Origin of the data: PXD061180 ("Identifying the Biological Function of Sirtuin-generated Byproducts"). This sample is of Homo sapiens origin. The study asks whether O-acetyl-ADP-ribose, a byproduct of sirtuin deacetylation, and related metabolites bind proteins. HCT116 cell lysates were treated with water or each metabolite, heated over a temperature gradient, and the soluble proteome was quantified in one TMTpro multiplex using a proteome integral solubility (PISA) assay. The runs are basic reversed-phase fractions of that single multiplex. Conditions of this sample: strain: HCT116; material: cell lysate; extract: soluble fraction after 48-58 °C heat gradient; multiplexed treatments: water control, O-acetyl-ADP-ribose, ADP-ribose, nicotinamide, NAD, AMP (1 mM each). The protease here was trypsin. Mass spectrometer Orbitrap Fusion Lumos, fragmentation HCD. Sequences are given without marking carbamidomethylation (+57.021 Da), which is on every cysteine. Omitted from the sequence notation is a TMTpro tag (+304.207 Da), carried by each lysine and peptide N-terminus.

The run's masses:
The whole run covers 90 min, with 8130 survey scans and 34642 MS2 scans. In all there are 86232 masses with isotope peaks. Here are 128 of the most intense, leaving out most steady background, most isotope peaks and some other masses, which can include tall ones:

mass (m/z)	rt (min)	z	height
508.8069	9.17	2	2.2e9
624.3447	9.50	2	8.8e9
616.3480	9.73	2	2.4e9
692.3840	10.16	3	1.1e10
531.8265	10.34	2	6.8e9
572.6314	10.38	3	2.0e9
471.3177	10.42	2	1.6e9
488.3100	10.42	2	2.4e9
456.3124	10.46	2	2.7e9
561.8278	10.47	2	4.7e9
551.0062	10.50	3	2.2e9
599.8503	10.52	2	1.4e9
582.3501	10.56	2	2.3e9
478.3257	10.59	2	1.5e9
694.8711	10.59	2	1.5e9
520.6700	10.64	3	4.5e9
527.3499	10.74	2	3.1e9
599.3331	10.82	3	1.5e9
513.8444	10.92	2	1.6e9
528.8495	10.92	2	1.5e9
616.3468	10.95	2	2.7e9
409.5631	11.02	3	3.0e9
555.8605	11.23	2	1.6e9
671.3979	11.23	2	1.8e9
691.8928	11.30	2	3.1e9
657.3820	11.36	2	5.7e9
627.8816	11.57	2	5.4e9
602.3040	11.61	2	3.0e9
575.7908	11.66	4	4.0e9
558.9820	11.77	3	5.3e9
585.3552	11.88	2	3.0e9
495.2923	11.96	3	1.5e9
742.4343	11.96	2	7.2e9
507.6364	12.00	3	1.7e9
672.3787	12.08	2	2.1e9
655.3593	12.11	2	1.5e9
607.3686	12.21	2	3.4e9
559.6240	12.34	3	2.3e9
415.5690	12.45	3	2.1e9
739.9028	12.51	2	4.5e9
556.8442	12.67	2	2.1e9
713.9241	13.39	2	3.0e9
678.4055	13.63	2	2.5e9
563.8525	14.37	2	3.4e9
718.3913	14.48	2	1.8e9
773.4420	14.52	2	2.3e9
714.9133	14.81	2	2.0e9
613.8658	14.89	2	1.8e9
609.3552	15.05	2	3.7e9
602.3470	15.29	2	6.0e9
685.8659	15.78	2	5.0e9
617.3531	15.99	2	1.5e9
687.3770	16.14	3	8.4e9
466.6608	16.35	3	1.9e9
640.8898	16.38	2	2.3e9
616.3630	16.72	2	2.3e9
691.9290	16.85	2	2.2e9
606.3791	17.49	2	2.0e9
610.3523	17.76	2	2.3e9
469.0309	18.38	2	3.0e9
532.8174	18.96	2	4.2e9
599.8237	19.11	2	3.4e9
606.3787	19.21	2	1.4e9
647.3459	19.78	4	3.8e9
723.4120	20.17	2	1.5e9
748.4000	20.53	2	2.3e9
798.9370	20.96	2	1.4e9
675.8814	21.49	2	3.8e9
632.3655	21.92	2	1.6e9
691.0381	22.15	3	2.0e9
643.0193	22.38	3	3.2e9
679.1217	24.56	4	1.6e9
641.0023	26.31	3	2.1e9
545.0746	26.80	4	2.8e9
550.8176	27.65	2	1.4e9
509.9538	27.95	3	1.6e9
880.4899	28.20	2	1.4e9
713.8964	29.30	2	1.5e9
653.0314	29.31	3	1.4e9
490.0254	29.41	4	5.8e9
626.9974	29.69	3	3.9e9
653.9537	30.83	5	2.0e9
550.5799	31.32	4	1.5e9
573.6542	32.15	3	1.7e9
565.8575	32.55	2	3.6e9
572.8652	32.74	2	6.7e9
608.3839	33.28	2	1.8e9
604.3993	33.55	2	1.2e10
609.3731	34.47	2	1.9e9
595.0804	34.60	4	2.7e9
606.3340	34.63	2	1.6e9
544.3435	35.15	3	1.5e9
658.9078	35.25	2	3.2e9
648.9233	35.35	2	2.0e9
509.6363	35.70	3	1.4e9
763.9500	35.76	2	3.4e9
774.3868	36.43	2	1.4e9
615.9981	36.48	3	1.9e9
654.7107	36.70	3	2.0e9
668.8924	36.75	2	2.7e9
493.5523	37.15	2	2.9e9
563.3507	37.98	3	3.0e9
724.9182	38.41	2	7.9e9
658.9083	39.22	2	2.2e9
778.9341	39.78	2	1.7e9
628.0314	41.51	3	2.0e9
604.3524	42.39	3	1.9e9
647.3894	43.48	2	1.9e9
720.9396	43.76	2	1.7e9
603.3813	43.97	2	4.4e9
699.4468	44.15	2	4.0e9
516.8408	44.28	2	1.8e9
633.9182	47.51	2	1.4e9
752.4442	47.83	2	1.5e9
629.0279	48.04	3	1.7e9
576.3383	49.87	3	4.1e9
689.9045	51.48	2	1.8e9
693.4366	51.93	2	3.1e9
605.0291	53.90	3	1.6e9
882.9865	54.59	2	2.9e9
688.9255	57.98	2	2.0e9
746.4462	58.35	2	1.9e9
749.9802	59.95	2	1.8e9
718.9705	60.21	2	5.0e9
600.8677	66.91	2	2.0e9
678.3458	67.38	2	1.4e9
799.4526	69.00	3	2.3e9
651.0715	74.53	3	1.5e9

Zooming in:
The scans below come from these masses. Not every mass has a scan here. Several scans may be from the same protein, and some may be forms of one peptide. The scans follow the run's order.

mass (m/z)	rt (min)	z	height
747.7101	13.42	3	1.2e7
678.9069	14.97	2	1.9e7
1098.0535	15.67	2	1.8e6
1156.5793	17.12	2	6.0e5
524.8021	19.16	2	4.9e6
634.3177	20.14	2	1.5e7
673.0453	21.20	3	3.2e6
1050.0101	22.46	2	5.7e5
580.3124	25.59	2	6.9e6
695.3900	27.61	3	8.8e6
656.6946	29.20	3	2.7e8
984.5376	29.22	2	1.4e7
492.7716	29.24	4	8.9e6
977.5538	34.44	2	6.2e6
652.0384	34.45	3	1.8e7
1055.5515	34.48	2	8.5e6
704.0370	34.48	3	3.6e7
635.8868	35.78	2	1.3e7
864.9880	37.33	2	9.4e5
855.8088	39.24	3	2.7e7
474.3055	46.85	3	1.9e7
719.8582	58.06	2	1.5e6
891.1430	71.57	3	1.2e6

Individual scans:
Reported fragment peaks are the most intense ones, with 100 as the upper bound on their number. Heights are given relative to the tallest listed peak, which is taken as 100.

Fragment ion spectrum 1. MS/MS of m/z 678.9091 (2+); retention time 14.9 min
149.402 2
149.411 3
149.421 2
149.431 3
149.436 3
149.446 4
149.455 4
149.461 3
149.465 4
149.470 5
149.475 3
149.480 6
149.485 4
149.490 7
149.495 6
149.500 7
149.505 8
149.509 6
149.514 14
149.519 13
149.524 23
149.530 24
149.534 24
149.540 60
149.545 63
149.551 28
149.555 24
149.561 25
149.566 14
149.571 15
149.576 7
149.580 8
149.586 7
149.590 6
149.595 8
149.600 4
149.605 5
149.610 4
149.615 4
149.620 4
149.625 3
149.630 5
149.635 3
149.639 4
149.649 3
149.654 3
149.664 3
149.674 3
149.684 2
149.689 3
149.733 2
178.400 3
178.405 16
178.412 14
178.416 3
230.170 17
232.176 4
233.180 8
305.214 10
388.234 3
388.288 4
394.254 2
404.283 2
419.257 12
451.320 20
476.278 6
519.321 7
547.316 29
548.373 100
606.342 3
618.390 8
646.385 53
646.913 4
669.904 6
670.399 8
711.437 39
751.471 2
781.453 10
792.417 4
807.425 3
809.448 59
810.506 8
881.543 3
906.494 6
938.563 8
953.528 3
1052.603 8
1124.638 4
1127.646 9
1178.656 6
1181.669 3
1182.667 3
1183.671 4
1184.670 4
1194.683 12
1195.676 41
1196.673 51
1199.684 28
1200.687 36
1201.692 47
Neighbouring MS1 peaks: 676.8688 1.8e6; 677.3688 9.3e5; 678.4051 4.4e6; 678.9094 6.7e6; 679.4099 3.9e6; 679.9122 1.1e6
Peak labels:
451.320 → y(1)
548.373 → y(2)
711.437 → y(3)
810.506 → y(4)
881.543 → y(5)
938.563 → y(6)
419.257 → b(1)
476.278 → b(2)
547.316 → b(3)
646.385 → b(4)
809.448 → b(5)
906.494 → b(6)
792.417 → b(5)-17
519.321 → a(3)
618.390 → a(4)
781.453 → a(5)
669.904 → p-18(2+)
670.399 → p-17(2+)
305.214 → cleaved tag
Peptide call: NGAVYPK [0.99]
From: Galactose mutarotase (GALM, Q96C23)

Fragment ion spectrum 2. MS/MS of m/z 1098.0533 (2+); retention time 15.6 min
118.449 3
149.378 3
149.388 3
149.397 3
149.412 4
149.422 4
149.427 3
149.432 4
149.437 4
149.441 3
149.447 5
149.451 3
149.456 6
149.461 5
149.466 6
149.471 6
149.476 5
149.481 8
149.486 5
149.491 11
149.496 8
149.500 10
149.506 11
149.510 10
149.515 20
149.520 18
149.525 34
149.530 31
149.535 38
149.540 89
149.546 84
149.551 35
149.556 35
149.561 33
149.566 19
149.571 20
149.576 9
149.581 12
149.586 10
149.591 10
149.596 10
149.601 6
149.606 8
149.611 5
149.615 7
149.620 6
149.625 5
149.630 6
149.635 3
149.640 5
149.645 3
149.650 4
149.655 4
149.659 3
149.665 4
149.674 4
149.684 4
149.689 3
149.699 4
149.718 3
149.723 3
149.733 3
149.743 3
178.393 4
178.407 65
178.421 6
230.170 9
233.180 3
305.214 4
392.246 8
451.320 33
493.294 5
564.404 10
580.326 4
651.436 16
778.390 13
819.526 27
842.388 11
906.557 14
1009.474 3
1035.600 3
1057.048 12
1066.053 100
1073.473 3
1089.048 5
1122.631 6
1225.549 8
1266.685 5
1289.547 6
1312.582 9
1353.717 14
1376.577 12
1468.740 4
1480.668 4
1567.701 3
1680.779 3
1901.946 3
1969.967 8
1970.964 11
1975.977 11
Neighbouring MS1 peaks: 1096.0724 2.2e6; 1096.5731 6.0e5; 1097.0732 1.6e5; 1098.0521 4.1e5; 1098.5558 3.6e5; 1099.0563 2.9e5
Peak labels:
451.320 → y(1)
564.404 → y(2)
651.436 → y(3)
819.526 → y(5)
906.557 → y(6)
1035.600 → y(7)
1122.631 → y(8)
1266.685 → y(10)
1353.717 → y(11)
1468.740 → y(12)
392.246 → b(1)
493.294 → b(2)
580.326 → b(3)
842.388 → b(5)
1073.473 → b(8)
1289.547 → b(10)
1376.577 → b(11)
778.390 → b(5)-64
1009.474 → b(8)-64
1225.549 → b(10)-64
1312.582 → b(11)-64
1480.668 → b(13)-64
1567.701 → b(14)-64
1680.779 → b(15)-64
1066.053 → p-64(2+)
1089.048 → p-18(2+)
305.214 → cleaved tag
Peptide call: STSM[+15.9949]DSGSSESPASLK [0.99]
From: Intersectin-1 (ITSN1, Q15811)

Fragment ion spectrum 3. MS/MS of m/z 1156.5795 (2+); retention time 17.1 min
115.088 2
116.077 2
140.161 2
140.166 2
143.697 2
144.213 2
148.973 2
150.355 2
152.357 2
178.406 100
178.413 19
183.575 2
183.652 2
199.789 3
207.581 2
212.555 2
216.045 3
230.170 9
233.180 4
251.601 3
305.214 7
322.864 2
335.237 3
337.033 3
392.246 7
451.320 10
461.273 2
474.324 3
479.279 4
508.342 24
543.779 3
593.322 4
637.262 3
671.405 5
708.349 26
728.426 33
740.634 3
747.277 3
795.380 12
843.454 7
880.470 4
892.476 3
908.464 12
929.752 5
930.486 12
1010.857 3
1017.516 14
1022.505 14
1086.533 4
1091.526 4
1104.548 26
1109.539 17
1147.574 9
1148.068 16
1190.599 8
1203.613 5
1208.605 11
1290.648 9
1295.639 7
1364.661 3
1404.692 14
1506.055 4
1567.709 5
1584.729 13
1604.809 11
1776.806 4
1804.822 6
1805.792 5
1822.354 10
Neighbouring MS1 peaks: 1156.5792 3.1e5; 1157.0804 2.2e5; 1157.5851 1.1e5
Peak labels:
451.320 → y(1)
508.342 → y(2)
671.405 → y(3)
728.426 → y(4)
843.454 → y(5)
930.486 → y(6)
1017.516 → y(7)
1104.548 → y(8)
1203.613 → y(9)
1290.648 → y(10)
1404.692 → y(11)
1604.809 → y(13)
392.246 → b(1)
479.279 → b(2)
593.322 → b(3)
708.349 → b(4)
795.380 → b(5)
908.464 → b(6)
1022.505 → b(7)
1109.539 → b(8)
1208.605 → b(9)
1295.639 → b(10)
1584.729 → b(13)
1804.822 → b(15)
1086.533 → y(8)-18
1091.526 → b(8)-18
1190.599 → b(9)-18
1364.661 → b(11)-18
1567.709 → b(13)-17
880.470 → a(6)
1147.574 → p-18(2+)
1148.068 → p-17(2+)
305.214 → cleaved tag
Peptide call: SSNDSLNSVSSSDGYGK [0.99]
From: Adenomatous polyposis coli protein (APC, P25054)

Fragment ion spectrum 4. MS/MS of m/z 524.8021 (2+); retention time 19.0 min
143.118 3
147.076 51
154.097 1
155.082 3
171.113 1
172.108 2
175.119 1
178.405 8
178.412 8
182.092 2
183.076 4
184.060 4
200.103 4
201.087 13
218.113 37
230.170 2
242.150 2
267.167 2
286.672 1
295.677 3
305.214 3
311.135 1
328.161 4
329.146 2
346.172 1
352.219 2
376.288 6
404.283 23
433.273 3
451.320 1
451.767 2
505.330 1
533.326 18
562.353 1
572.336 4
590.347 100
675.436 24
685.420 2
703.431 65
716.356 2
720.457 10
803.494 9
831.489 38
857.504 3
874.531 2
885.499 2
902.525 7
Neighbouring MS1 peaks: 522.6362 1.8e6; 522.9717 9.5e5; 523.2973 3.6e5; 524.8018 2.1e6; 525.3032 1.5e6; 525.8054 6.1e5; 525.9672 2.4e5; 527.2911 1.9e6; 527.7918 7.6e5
Peak labels:
147.076 → y(1)
218.113 → y(2)
346.172 → y(3)
404.283 → b(1)
533.326 → b(2)
590.347 → b(3)
703.431 → b(4)
831.489 → b(5)
902.525 → b(6)
200.103 → y(2)-18
201.087 → y(2)-17
328.161 → y(3)-18
329.146 → y(3)-17
572.336 → b(3)-18
685.420 → b(4)-18
885.499 → b(6)-17
376.288 → a(1)
505.330 → a(2)
562.353 → a(3)
675.436 → a(4)
803.494 → a(5)
874.531 → a(6)
143.118 → int. GL-28
171.113 → int. GL
242.150 → int. LQ
305.214 → cleaved tag
Peptide call: VEGLQAQ [0.99]
From: Intersectin-1 (ITSN1, Q15811)

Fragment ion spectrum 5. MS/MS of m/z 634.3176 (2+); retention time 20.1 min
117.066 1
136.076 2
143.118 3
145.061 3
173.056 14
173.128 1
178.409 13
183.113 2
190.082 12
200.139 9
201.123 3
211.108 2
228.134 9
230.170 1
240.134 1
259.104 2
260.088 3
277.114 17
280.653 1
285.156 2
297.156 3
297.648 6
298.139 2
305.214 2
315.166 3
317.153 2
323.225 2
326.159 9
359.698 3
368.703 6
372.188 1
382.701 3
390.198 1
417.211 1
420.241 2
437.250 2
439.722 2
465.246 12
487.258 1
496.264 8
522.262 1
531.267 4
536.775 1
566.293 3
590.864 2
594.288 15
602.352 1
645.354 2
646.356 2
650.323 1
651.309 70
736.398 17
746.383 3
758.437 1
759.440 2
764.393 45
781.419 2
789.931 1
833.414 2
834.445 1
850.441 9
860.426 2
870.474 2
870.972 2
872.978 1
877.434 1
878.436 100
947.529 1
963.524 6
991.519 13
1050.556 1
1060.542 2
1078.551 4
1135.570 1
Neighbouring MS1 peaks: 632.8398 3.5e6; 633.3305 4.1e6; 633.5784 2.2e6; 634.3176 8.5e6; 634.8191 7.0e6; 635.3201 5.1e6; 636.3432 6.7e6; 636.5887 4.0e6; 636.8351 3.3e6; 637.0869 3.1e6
Peak labels:
190.082 → y(2)
277.114 → y(3)
390.198 → y(4)
465.246 → b(1)
594.288 → b(2)
651.309 → b(3)
764.393 → b(4)
878.436 → b(5)
991.519 → b(6)
1078.551 → b(7)
1135.570 → b(8)
173.056 → y(2)-17
259.104 → y(3)-18
260.088 → y(3)-17
372.188 → y(4)-18
746.383 → b(4)-18
860.426 → b(5)-18
1060.542 → b(7)-18
437.250 → a(1)
566.293 → a(2)
736.398 → a(4)
850.441 → a(5)
963.524 → a(6)
1050.556 → a(7)
117.066 → int. SG-28
145.061 → int. SG
173.128 → int. IS-28
183.113 → int. IS-18
200.139 → int. IN-28
201.123 → int. IS
228.134 → int. IN
285.156 → int. GIN
297.156 → int. NIS-18
315.166 → int. NIS
305.214 → cleaved tag
Peptide call: CEGINISGN [0.99]
From: Large ribosomal subunit protein uL13 (RPL13A, P40429)

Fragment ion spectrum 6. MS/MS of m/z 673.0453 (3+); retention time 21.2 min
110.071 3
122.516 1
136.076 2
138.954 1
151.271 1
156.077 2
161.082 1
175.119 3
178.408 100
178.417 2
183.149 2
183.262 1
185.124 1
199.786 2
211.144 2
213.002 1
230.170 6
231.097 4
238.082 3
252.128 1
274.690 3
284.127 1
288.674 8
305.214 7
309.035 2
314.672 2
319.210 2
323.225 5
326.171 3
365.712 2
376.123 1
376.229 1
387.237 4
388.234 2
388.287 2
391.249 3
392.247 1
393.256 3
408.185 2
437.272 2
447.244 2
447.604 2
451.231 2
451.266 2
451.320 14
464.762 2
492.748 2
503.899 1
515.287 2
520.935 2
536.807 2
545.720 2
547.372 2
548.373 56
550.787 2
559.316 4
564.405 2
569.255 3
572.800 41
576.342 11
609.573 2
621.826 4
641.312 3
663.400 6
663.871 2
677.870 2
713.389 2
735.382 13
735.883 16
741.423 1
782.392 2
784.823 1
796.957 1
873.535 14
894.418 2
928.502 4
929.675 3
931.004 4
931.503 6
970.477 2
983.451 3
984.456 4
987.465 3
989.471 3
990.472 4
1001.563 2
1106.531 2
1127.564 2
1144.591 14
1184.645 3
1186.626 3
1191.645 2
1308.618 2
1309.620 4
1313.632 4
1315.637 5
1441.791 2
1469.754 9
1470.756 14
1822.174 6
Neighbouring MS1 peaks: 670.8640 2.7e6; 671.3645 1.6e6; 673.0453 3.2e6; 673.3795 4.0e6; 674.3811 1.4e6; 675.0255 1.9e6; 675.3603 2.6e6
Peak labels:
451.320 → y(1)
548.373 → y(2)
274.690 → y(2)(2+)
663.400 → y(3)
873.535 → y(5)
437.272 → y(5)(2+)
1441.791 → y(11)
576.342 → b(2)
288.674 → b(2)(2+)
365.712 → b(4)(2+)
464.762 → b(6)(2+)
515.287 → b(7)(2+)
1144.591 → b(8)
572.800 → b(8)(2+)
677.870 → b(10)(2+)
1469.754 → b(11)
735.382 → b(11)(2+)
663.871 → y(10)-18(2+)
559.316 → b(2)-17
713.389 → b(4)-17
1127.564 → b(8)-17
183.149 → int. PL-28
211.144 → int. PL
326.171 → int. DPL
569.255 → int. PGPTTD
305.214 → cleaved tag
735.883 → b(11)(2+) isotope
1470.756 → b(11) isotope
Peptide call: RDPGPTTDPLDPK [0.99]
From: Lck-interacting transmembrane adapter 1 (LIME1, Q9H400)

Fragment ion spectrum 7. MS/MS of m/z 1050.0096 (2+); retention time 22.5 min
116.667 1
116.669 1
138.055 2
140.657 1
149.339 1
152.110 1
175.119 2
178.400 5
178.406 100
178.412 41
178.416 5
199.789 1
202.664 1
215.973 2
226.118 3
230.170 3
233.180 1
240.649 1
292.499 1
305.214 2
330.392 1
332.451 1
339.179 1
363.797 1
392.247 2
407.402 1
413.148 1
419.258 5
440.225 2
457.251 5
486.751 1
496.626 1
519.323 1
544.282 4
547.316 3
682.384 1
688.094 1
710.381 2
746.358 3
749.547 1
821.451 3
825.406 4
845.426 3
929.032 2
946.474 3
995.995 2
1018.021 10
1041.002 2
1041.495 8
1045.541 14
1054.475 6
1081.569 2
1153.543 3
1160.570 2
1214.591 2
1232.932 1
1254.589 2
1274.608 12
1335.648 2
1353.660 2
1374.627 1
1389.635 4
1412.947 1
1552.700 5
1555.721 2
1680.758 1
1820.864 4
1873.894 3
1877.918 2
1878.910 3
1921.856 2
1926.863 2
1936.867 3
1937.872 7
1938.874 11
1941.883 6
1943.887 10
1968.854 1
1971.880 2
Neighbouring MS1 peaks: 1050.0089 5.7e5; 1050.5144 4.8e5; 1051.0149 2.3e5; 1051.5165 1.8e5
Peak labels:
175.119 → y(1)
457.251 → y(4)
544.282 → y(5)
746.358 → y(6)
845.426 → y(7)
946.474 → y(8)
1045.541 → y(9)
1160.570 → y(10)
1274.608 → y(11)
1389.635 → y(12)
1552.700 → y(13)
1680.758 → y(14)
419.258 → b(1)
547.316 → b(2)
710.381 → b(3)
825.406 → b(4)
1054.475 → b(6)
1153.543 → b(7)
1254.589 → b(8)
1353.660 → b(9)
1555.721 → b(10)
440.225 → y(4)-17
1335.648 → b(9)-18
519.323 → a(2)
682.384 → a(3)
1041.002 → p-18(2+)
1041.495 → p-17(2+)
305.214 → cleaved tag
Peptide call: NQYDNDVTVW[+15.9949]SPQGR [0.90]
From: Proteasome subunit alpha type-1 (PSMA1, P25786)

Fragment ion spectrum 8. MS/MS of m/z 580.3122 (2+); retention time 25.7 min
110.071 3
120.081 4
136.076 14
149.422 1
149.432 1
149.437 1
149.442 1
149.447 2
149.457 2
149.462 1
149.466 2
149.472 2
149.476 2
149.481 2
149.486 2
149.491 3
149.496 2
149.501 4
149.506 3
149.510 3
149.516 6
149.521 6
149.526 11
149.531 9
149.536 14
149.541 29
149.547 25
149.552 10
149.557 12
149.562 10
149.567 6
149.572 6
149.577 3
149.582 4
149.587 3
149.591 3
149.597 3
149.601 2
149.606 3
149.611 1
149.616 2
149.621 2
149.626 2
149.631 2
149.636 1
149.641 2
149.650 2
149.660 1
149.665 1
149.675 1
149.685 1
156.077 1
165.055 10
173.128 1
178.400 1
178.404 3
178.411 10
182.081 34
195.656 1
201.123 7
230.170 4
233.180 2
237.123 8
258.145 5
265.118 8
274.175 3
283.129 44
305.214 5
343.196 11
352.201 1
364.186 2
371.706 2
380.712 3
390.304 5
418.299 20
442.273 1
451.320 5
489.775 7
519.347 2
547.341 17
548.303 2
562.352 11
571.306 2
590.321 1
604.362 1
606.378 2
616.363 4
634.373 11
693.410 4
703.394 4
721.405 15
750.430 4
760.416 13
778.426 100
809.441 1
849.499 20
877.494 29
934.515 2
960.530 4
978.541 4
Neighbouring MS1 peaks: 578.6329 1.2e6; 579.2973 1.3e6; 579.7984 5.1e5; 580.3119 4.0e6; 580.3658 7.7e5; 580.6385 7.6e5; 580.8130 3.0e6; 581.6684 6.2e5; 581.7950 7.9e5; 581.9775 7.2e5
Peak labels:
182.081 → y(1)
283.129 → y(2)
418.299 → b(1)
547.341 → b(2)
634.373 → b(3)
721.405 → b(4)
778.426 → b(5)
877.494 → b(6)
978.541 → b(7)
265.118 → y(2)-18
364.186 → y(3)-18
616.363 → b(3)-18
703.394 → b(4)-18
760.416 → b(5)-18
960.530 → b(7)-18
390.304 → a(1)
519.347 → a(2)
606.378 → a(3)
693.410 → a(4)
750.430 → a(5)
849.499 → a(6)
571.306 → p-18(2+)
173.128 → int. VT-28
201.123 → int. VT
258.145 → int. GVT
136.076 → immonium Y
305.214 → cleaved tag
Peptide call: IESSGVTY [0.99]
From: General transcription factor 3C polypeptide 4 (GTF3C4, Q9UKN8)

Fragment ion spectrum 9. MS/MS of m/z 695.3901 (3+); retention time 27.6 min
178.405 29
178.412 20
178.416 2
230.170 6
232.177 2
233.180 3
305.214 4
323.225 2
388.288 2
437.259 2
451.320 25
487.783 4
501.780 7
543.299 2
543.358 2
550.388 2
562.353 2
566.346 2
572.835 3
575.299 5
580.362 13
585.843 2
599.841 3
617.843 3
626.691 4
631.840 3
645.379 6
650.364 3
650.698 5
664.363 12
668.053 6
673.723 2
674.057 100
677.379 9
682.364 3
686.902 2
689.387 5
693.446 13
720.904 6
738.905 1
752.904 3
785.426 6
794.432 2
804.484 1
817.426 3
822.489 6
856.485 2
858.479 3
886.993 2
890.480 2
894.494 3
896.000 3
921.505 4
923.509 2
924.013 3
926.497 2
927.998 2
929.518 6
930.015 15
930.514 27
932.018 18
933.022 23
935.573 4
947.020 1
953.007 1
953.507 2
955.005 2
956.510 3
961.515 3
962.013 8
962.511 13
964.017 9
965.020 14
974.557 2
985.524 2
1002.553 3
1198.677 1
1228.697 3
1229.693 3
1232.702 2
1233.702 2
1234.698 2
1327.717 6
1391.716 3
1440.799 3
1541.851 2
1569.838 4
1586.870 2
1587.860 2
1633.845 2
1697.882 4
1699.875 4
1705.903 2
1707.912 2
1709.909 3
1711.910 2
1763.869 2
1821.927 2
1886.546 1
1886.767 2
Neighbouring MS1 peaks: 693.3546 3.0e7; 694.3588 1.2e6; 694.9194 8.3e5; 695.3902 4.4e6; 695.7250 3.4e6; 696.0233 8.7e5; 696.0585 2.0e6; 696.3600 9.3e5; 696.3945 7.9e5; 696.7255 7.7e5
Peak labels:
451.320 → y(1)
580.362 → y(2)
693.446 → y(3)
822.489 → y(4)
935.573 → y(5)
437.259 → b(5)(2+)
1002.553 → b(6)
501.780 → b(6)(2+)
575.299 → b(7)(2+)
631.840 → b(8)(2+)
1391.716 → b(9)
752.904 → b(10)(2+)
1633.845 → b(11)
817.426 → b(11)(2+)
562.353 → y(2)-18
804.484 → y(4)-18
543.358 → b(2)-17
856.485 → b(5)-17
985.524 → b(6)-17
1198.677 → b(8)-64
1327.717 → b(9)-64
1440.799 → b(10)-64
1569.838 → b(11)-64
974.557 → a(6)
674.057 → p-64(3+)
689.387 → p-18(3+)
305.214 → cleaved tag
Peptide call: VRPSEEM[+15.9949]LELEK [0.99]
From: PALM2-AKAP2 fusion protein (PALM2AKAP2, Q9Y2D5)

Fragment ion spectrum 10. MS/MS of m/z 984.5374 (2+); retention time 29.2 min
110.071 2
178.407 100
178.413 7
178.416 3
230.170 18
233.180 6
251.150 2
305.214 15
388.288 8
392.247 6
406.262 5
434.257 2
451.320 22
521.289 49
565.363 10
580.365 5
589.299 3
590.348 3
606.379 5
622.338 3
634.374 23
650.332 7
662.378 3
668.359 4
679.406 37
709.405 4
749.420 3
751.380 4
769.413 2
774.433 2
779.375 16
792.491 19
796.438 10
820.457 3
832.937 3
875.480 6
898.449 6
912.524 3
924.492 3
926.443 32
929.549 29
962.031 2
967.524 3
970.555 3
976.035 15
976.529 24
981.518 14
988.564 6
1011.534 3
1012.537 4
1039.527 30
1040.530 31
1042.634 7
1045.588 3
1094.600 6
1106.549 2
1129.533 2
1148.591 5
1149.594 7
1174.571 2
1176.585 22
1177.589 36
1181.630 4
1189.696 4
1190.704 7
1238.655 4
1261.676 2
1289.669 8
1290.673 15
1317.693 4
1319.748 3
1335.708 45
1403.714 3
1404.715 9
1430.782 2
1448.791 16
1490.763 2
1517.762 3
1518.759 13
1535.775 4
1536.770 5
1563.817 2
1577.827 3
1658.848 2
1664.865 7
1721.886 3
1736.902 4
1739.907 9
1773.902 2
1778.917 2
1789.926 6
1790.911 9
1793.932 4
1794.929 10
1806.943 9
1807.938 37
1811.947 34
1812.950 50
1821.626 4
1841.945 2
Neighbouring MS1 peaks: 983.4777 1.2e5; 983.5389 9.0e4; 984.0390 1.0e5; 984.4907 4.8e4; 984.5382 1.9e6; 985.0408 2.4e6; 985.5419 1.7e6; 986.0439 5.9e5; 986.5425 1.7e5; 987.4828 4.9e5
Peak labels:
451.320 → y(1)
565.363 → y(2)
679.406 → y(3)
792.491 → y(4)
929.549 → y(5)
1042.634 → y(6)
1189.696 → y(7)
392.247 → b(1)
521.289 → b(2)
650.332 → b(3)
779.375 → b(4)
926.443 → b(5)
1039.527 → b(6)
1176.585 → b(7)
1289.669 → b(8)
1403.714 → b(9)
1517.762 → b(10)
662.378 → y(3)-17
912.524 → y(5)-17
622.338 → a(3)
751.380 → a(4)
898.449 → a(5)
1011.534 → a(6)
1148.591 → a(7)
1261.676 → a(8)
110.071 → immonium H
305.214 → cleaved tag
1012.537 → a(6) isotope
1040.530 → b(6) isotope
1149.594 → a(7) isotope
Peptide call: SEEEFIHINNK [0.99]
From: Lysine--tRNA ligase (KARS1, Q15046)

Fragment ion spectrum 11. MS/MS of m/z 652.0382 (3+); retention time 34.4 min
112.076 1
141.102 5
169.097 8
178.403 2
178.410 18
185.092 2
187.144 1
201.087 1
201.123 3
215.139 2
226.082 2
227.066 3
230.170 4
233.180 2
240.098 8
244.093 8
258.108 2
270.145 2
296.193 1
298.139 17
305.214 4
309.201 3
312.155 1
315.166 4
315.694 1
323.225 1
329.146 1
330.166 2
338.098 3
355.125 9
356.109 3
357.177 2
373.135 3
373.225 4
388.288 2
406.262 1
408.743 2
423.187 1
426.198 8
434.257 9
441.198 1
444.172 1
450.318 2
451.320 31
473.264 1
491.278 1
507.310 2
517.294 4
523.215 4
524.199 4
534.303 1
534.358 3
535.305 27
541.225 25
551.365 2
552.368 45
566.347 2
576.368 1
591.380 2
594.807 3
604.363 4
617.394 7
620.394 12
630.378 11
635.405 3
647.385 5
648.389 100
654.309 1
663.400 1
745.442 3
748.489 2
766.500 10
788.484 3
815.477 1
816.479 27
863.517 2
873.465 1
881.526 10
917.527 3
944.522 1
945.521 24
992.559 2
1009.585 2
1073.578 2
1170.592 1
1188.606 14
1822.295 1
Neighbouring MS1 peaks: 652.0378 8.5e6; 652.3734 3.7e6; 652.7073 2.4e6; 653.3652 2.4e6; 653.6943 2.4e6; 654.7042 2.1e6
Peak labels:
451.320 → y(1)
552.368 → y(2)
766.500 → y(4)
881.526 → y(5)
1009.585 → y(6)
434.257 → b(1)
535.305 → b(2)
648.389 → b(3)
745.442 → b(4)
816.479 → b(5)
945.521 → b(6)
1073.578 → b(7)
1188.606 → b(8)
534.358 → y(2)-18
635.405 → y(3)-18
748.489 → y(4)-18
863.517 → y(5)-18
992.559 → y(6)-17
517.294 → b(2)-18
630.378 → b(3)-18
1170.592 → b(8)-18
406.262 → a(1)
507.310 → a(2)
620.394 → a(3)
788.484 → a(5)
917.527 → a(6)
141.102 → int. PA-28
169.097 → int. PA
187.144 → int. TL-28
201.087 → int. AE
215.139 → int. TL
240.098 → int. EQ-18
244.093 → int. QD
258.108 → int. EQ
298.139 → int. PAE
312.155 → int. DLT-18
329.146 → int. AEQ
330.166 → int. DLT
355.125 → int. EQD-18
357.177 → int. QDL
373.135 → int. EQD
426.198 → int. PAEQ
444.172 → int. AEQD
541.225 → int. PAEQD
654.309 → int. PAEQDL
305.214 → cleaved tag
Peptide call: ETLPAEQDLTTK [0.99]
From: Proteasome subunit alpha type-1 (PSMA1, P25786)

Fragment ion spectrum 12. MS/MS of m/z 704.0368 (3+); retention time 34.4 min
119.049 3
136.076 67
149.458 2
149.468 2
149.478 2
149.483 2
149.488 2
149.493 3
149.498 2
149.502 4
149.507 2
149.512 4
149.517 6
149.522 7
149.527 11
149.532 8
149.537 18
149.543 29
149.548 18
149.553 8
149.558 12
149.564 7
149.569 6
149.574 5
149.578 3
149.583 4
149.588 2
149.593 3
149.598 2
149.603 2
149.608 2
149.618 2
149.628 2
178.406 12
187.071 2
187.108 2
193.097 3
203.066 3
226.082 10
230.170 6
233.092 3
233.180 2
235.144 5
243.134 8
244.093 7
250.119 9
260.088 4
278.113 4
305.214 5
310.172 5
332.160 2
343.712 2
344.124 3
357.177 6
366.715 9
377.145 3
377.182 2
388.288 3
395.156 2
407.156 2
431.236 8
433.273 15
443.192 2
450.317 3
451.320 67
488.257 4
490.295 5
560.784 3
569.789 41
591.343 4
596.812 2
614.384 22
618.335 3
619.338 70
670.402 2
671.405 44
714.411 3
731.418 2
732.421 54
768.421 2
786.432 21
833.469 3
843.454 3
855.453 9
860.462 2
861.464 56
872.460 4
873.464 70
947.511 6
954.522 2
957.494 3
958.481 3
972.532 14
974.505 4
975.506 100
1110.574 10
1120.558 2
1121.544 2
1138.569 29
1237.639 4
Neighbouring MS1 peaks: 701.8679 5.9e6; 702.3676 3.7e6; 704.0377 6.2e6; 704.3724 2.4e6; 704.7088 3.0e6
Peak labels:
451.320 → y(1)
614.384 → y(2)
671.405 → y(3)
786.432 → y(4)
873.464 → y(5)
972.532 → y(6)
433.273 → b(1)
490.295 → b(2)
619.338 → b(3)
732.421 → b(4)
861.464 → b(5)
975.506 → b(6)
1138.569 → b(7)
1237.639 → b(8)
768.421 → y(4)-18
855.453 → y(5)-18
954.522 → y(6)-18
714.411 → b(4)-18
843.454 → b(5)-18
957.494 → b(6)-18
958.481 → b(6)-17
1120.558 → b(7)-18
1121.544 → b(7)-17
591.343 → a(3)
833.469 → a(5)
947.511 → a(6)
1110.574 → a(7)
187.071 → int. GE
187.108 → int. VS
203.066 → int. SD
226.082 → int. EN-18
243.134 → int. EL
244.093 → int. EN
250.119 → int. NY-28
260.088 → int. SDG
278.113 → int. NY
357.177 → int. LEN
377.182 → int. NYV
407.156 → int. ENY
136.076 → immonium Y
305.214 → cleaved tag
Peptide call: QGELENYVSDGYK [0.99]
From: BAR/IMD domain-containing adapter protein 2 (BAIAP2, Q9UQB8)

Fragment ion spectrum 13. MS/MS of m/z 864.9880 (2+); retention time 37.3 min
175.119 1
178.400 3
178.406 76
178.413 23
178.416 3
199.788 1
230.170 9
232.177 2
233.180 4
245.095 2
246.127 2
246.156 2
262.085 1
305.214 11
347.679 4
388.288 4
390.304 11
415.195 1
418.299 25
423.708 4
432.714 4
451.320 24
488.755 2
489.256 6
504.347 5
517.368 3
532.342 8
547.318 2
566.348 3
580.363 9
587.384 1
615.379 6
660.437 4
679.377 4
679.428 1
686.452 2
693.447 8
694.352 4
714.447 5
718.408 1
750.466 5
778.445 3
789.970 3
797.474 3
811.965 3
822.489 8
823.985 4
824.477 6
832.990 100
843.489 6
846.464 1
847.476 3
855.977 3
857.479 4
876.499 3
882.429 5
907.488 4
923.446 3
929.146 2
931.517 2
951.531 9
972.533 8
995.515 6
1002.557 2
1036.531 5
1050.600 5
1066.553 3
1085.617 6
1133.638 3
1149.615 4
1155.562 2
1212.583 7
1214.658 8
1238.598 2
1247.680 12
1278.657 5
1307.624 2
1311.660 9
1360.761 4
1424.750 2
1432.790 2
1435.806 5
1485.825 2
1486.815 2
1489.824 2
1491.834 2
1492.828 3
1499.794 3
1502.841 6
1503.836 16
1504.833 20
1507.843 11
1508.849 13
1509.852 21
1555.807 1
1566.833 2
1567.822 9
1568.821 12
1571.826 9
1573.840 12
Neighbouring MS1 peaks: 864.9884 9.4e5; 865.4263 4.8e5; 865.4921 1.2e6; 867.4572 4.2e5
Peak labels:
451.320 → y(1)
580.363 → y(2)
693.447 → y(3)
822.489 → y(4)
951.531 → y(5)
1050.600 → y(6)
418.299 → b(1)
532.342 → b(2)
679.377 → b(3)
778.445 → b(4)
907.488 → b(5)
1036.531 → b(6)
1149.615 → b(7)
1278.657 → b(8)
1133.638 → y(7)-64
1247.680 → y(8)-64
615.379 → b(3)-64
714.447 → b(4)-64
843.489 → b(5)-64
972.533 → b(6)-64
1085.617 → b(7)-64
1214.658 → b(8)-64
390.304 → a(1)
504.347 → a(2)
832.990 → p-64(2+)
855.977 → p-18(2+)
305.214 → cleaved tag
Peptide call: INM[+15.9949]VEELEK [0.99]
From: Lysine--tRNA ligase (KARS1, Q15046)

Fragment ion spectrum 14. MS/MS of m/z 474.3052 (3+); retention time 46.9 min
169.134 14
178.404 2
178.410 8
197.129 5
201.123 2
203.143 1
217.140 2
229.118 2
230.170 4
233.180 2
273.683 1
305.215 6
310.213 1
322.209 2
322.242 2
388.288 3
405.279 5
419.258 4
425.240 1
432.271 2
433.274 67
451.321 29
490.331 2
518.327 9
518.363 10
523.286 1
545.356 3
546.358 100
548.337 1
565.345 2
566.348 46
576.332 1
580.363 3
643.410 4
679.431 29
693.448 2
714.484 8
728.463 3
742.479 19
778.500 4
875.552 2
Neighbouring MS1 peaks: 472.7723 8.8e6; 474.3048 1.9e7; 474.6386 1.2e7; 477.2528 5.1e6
Peak labels:
451.321 → y(1)
566.348 → y(2)
679.431 → y(3)
778.500 → y(4)
875.552 → y(5)
433.274 → b(1)
546.358 → b(2)
643.410 → b(3)
742.479 → b(4)
548.337 → y(2)-18
405.279 → a(1)
518.363 → a(2)
714.484 → a(4)
169.134 → int. PV-28
197.129 → int. PV
201.123 → int. LD-28
229.118 → int. LD
310.213 → int. LPV
425.240 → int. PVLD
305.215 → cleaved tag
Peptide call: QLPVLDK [0.99]
From: Microtubule-associated protein 1 light chain 3 beta 2 (MAP1LC3B2, A6NCE7) (or a close relative)

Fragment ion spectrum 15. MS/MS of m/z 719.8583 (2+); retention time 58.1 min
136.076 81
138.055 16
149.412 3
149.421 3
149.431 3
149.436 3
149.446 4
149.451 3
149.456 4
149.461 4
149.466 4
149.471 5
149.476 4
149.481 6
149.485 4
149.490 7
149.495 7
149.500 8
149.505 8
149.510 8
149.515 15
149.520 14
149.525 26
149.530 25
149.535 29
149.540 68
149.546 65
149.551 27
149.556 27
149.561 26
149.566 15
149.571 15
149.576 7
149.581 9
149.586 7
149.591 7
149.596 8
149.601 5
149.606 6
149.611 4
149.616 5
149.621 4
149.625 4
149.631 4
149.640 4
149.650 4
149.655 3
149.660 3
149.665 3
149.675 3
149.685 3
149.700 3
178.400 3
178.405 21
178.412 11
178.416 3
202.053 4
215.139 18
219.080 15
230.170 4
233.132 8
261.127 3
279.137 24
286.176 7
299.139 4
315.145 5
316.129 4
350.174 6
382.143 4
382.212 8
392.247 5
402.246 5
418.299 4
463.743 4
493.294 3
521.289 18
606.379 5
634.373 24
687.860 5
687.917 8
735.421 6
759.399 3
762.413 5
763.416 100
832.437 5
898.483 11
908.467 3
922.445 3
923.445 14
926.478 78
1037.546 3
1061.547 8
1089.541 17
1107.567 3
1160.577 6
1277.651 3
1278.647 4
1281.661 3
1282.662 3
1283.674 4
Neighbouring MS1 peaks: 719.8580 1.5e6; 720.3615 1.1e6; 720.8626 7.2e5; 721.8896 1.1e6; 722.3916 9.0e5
Peak labels:
279.137 → y(2)
350.174 → y(3)
392.247 → b(1)
521.289 → b(2)
634.373 → b(3)
763.416 → b(4)
926.478 → b(5)
1089.541 → b(6)
1160.577 → b(7)
215.139 → y(2)-64
261.127 → y(2)-18
286.176 → y(3)-64
908.467 → b(5)-18
493.294 → a(2)
606.379 → a(3)
735.421 → a(4)
898.483 → a(5)
1061.547 → a(6)
687.860 → p-64(2+)
382.143 → int. YAM[+15.9949]
136.076 → immonium Y
Peptide call: SEIEYYAM[+15.9949]L [0.99]
From: Large ribosomal subunit protein eL30 (RPL30, P62888)

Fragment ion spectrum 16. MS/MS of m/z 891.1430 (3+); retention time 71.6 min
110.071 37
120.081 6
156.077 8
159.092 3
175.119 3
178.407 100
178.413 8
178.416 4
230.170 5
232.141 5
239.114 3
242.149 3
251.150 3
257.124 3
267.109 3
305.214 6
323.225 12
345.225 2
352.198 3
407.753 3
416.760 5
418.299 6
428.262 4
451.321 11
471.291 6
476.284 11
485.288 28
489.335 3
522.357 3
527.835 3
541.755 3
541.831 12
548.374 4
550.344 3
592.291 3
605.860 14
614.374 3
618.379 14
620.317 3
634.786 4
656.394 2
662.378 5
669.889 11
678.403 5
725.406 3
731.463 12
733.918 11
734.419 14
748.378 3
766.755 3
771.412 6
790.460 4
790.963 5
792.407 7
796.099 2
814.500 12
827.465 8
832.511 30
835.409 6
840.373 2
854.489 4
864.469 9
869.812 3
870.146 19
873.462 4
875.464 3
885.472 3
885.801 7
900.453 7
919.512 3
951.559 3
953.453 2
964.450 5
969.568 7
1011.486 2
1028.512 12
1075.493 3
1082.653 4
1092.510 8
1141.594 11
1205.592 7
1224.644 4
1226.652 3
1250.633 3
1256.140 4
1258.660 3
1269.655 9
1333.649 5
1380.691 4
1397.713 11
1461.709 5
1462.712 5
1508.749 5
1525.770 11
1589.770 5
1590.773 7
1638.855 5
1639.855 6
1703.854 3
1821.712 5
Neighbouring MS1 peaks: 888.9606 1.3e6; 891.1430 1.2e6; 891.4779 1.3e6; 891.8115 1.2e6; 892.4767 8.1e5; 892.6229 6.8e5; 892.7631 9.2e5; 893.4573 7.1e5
Peak labels:
175.119 → y(1)
232.141 → y(2)
345.225 → y(3)
620.317 → y(5)
748.378 → y(6)
835.409 → y(7)
964.450 → y(8)
1092.510 → y(9)
1205.592 → y(10)
1333.649 → y(11)
1461.709 → y(12)
1589.770 → y(13)
418.299 → b(1)
489.335 → b(2)
618.379 → b(3)
731.463 → b(4)
832.511 → b(5)
969.568 → b(6)
485.288 → b(6)(2+)
1082.653 → b(7)
541.831 → b(7)(2+)
605.860 → b(8)(2+)
669.889 → b(9)(2+)
733.918 → b(10)(2+)
790.460 → b(11)(2+)
854.489 → b(12)(2+)
428.262 → y(4)-64
771.412 → y(7)-64
900.453 → y(8)-64
1028.512 → y(9)-64
1075.493 → y(9)-17
1141.594 → y(10)-64
1269.655 → y(11)-64
1397.713 → y(12)-64
1525.770 → y(13)-64
1638.855 → y(14)-64
814.500 → b(5)-18
951.559 → b(6)-18
476.284 → b(6)-18(2+)
725.406 → b(10)-17(2+)
869.812 → p-64(3+)
885.472 → p-17(3+)
352.198 → int. ITH
110.071 → immonium H
305.214 → cleaved tag
734.419 → b(10)(2+) isotope
790.963 → b(11)(2+) isotope
885.801 → p-17(3+) isotope
1462.712 → y(12) isotope
1590.773 → y(13) isotope
1639.855 → y(14)-64 isotope
Peptide call: IAEITHLQQQLQESQQM[+15.9949]LGR [0.99]
From: Intersectin-1 (ITSN1, Q15811)

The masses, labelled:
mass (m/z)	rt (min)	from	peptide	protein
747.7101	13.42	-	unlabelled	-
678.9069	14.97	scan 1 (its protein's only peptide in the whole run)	NGAVYPK	GALM (rests on one peptide)
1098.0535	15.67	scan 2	STSM[+15.9949]DSGSSESPASLK	ITSN1
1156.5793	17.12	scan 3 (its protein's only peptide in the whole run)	SSNDSLNSVSSSDGYGK	APC (rests on one peptide)
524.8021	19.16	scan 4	VEGLQAQ	ITSN1
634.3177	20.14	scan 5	CEGINISGN	RPL13A
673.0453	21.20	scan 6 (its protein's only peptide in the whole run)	RDPGPTTDPLDPK	LIME1 (rests on one peptide)
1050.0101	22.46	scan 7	NQYDNDVTVW[+15.9949]SPQGR	PSMA1
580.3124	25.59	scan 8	IESSGVTY	GTF3C4
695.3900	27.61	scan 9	VRPSEEM[+15.9949]LELEK	PALM2AKAP2
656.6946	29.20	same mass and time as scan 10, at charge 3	SEEEFIHINNK	KARS1
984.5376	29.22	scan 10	SEEEFIHINNK	KARS1
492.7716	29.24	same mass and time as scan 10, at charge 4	SEEEFIHINNK	KARS1
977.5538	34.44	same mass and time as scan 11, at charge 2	ETLPAEQDLTTK	PSMA1
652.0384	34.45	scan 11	ETLPAEQDLTTK	PSMA1
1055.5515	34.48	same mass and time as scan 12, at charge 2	QGELENYVSDGYK	BAIAP2
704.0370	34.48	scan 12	QGELENYVSDGYK	BAIAP2
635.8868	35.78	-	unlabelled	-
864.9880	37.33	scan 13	INM[+15.9949]VEELEK	KARS1
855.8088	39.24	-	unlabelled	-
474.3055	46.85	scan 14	QLPVLDK	MAP1LC3B2 (or a close relative)
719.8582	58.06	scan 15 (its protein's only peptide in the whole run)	SEIEYYAM[+15.9949]L	RPL30 (rests on one peptide)
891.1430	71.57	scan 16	IAEITHLQQQLQESQQM[+15.9949]LGR	ITSN1

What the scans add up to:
- Scans 2, 4 and 16: 3 peptides of Intersectin-1 (ITSN1, Q15811). These scans cover residues 521-540, 913-919 and 976-991 of its 1721 residues.
- Scans 7 and 11: 2 peptides of Proteasome subunit alpha type-1 (PSMA1, P25786). These scans cover residues 4-18 and 197-208 of its 263 residues.
- Scans 10 and 13: 2 peptides of Lysine--tRNA ligase (KARS1, Q15046). These scans cover residues 165-175 and 394-402 of its 597 residues.